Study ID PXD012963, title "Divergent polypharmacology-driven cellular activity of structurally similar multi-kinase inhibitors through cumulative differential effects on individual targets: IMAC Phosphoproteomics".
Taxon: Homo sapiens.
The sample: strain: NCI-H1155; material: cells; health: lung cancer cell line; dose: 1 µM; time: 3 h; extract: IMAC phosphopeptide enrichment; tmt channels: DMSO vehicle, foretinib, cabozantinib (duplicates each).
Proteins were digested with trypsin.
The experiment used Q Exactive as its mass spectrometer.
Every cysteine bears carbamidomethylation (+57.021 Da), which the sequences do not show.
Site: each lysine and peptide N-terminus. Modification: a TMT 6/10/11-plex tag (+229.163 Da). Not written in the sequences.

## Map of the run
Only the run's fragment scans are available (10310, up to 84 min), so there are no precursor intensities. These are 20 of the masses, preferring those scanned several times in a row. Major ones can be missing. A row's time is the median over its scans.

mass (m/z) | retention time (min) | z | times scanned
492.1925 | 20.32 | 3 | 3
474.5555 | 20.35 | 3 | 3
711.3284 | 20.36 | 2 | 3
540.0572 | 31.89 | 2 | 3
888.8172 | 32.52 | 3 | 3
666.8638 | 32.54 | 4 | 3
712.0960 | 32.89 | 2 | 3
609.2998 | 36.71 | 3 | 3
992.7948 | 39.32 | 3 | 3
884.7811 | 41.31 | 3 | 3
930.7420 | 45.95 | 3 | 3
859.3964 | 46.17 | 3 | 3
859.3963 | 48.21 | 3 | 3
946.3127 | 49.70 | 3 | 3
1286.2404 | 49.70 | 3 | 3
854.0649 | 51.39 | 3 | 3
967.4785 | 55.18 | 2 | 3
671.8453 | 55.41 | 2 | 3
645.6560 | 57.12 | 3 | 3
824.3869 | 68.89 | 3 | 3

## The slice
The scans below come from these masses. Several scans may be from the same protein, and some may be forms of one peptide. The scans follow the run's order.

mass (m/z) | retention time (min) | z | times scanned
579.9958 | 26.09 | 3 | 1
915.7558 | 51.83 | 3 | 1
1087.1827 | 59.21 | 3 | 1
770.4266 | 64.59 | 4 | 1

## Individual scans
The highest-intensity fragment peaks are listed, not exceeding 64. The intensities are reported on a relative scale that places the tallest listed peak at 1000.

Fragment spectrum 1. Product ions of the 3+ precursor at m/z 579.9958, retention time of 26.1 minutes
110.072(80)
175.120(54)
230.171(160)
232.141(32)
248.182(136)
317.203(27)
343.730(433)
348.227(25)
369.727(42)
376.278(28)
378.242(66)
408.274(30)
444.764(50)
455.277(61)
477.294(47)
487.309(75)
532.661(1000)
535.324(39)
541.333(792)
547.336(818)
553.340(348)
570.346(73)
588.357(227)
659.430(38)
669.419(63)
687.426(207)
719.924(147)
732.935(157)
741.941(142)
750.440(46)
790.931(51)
Best candidate: SGLTVPTS(ph)PKGR
Chance of being right: 95%
Identified fragments: {"175.120": "y1", "230.171": "tag ion", "232.141": "y2", "317.203": "b1", "343.730": "y4²⁺", "378.242": "y5-H3PO4²⁺", "477.294": "y7-H3PO4²⁺", "487.309": "b3", "547.336": "p-H3PO4³⁺", "570.346": "b4-H2O", "588.357": "b4", "659.430": "a5", "669.419": "b5-H2O", "687.426": "b5"}

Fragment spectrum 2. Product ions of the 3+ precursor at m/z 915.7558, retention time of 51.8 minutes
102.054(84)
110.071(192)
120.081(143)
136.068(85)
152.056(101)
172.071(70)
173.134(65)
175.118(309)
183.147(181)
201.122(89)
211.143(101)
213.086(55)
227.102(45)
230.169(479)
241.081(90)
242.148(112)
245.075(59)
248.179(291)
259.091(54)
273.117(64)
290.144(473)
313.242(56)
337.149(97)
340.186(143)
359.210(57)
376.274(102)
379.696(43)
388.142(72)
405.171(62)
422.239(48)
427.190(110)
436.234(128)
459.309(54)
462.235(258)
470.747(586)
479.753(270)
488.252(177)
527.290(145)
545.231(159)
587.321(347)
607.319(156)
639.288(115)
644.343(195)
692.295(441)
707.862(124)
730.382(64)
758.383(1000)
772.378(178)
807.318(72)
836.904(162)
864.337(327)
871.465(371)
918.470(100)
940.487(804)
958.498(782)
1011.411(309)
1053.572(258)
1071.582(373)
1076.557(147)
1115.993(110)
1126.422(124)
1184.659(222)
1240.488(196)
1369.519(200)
Best candidate: EEVGNISILQENDFGDFGM(ox)DDR
Chance of being right: 99%
Identified fragments: {"102.054": "immonium E", "120.081": "immonium F", "172.071": "internal GN", "175.118": "y1", "201.122": "internal IS", "230.169": "tag ion", "242.148": "internal LQ", "273.117": "y2-NH3", "290.144": "y2", "359.210": "b1", "388.142": "y3-NH3", "405.171": "y3", "488.252": "b2", "545.231": "y5-CH4SO", "587.321": "b3", "644.343": "b4", "692.295": "y6-CH4SO", "758.383": "b5", "807.318": "y7-CH4SO", "864.337": "y8-CH4SO", "871.465": "b6", "940.487": "b7-H2O", "958.498": "b7", "1011.411": "y9-CH4SO", "1053.572": "b8-H2O", "1071.582": "b8", "1184.659": "b9", "1369.519": "y12-CH4SO"}

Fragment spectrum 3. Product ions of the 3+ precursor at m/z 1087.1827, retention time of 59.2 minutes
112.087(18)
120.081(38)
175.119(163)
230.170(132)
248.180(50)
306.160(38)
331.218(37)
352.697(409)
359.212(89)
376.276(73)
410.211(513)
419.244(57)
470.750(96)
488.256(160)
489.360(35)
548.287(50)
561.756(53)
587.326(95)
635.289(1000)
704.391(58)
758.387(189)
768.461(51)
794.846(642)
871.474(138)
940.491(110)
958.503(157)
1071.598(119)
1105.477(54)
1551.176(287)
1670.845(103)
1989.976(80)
Best candidate: EEVGNISILQENDFGDFGMDDREIMR picked at isotope +1
Chance of being right: 98%
Identified fragments: {"112.087": "immonium R-NH3", "120.081": "immonium F", "175.119": "y1", "230.170": "tag ion", "306.160": "y2", "331.218": "a1", "352.697": "y5²⁺", "359.212": "b1", "410.211": "y6²⁺", "419.244": "y3", "488.256": "b2", "548.287": "y4", "561.756": "y9²⁺", "587.326": "b3", "635.289": "y10²⁺", "704.391": "y5", "758.387": "b5", "794.846": "y13²⁺", "871.474": "b6", "940.491": "b7-H2O", "958.503": "b7", "1071.598": "b8", "1105.477": "y9-NH3", "1670.845": "b13", "1989.976": "b16"}

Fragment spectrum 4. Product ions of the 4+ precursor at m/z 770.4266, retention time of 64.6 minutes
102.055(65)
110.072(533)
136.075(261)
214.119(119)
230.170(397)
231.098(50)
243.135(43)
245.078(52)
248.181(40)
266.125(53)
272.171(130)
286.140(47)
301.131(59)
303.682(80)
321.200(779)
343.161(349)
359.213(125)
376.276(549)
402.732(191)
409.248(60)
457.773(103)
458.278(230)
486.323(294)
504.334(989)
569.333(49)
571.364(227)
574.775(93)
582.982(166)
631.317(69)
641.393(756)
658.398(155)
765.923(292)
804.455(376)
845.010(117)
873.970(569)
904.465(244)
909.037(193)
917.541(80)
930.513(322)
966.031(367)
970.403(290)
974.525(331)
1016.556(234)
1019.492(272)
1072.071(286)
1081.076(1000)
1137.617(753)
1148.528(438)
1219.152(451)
Best candidate: EVLSMDDEIQKLATELYHQK picked at isotope +1
Chance of being right: 99%
Identified fragments: {"102.055": "immonium E", "110.072": "immonium H", "136.075": "immonium Y", "230.170": "tag ion", "231.098": "internal TE", "243.135": "internal EI", "245.078": "internal DE", "266.125": "internal HQ", "301.131": "internal YH", "321.200": "y3²⁺", "359.213": "b1", "376.276": "y1", "402.732": "y4²⁺", "458.278": "b2", "486.323": "y2-H2O", "504.334": "y2", "571.364": "b3", "641.393": "y3", "658.398": "b4", "765.923": "p-NH3⁴⁺", "804.455": "y4", "845.010": "y10²⁺", "873.970": "b11²⁺", "904.465": "b6", "909.037": "y11²⁺", "917.541": "y5", "930.513": "b12²⁺", "966.031": "b13²⁺", "1016.556": "b14²⁺", "1019.492": "b7", "1072.071": "b15-H2O²⁺", "1081.076": "b15²⁺", "1137.617": "b16²⁺", "1148.528": "b8", "1219.152": "b17²⁺"}

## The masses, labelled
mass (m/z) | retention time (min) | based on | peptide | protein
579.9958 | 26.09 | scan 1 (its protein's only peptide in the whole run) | SGLTVPTS(ph)PKGR | PDCD4 (rests on one peptide)
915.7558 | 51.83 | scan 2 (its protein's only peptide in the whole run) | EEVGNISILQENDFGDFGM(ox)DDR | RAD21 (rests on one peptide)
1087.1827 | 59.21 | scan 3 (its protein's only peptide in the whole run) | EEVGNISILQENDFGDFGMDDREIMR picked at isotope +1 | RAD21 (rests on one peptide)
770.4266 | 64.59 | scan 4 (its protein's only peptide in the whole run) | EVLSMDDEIQKLATELYHQK picked at isotope +1 | GFPT1 (rests on one peptide)

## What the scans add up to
- Scans 2 and 3: 2 peptides of Double-strand-break repair protein rad21 homolog (RAD21, O60216). These scans cover residues 147-172 of its 631 residues.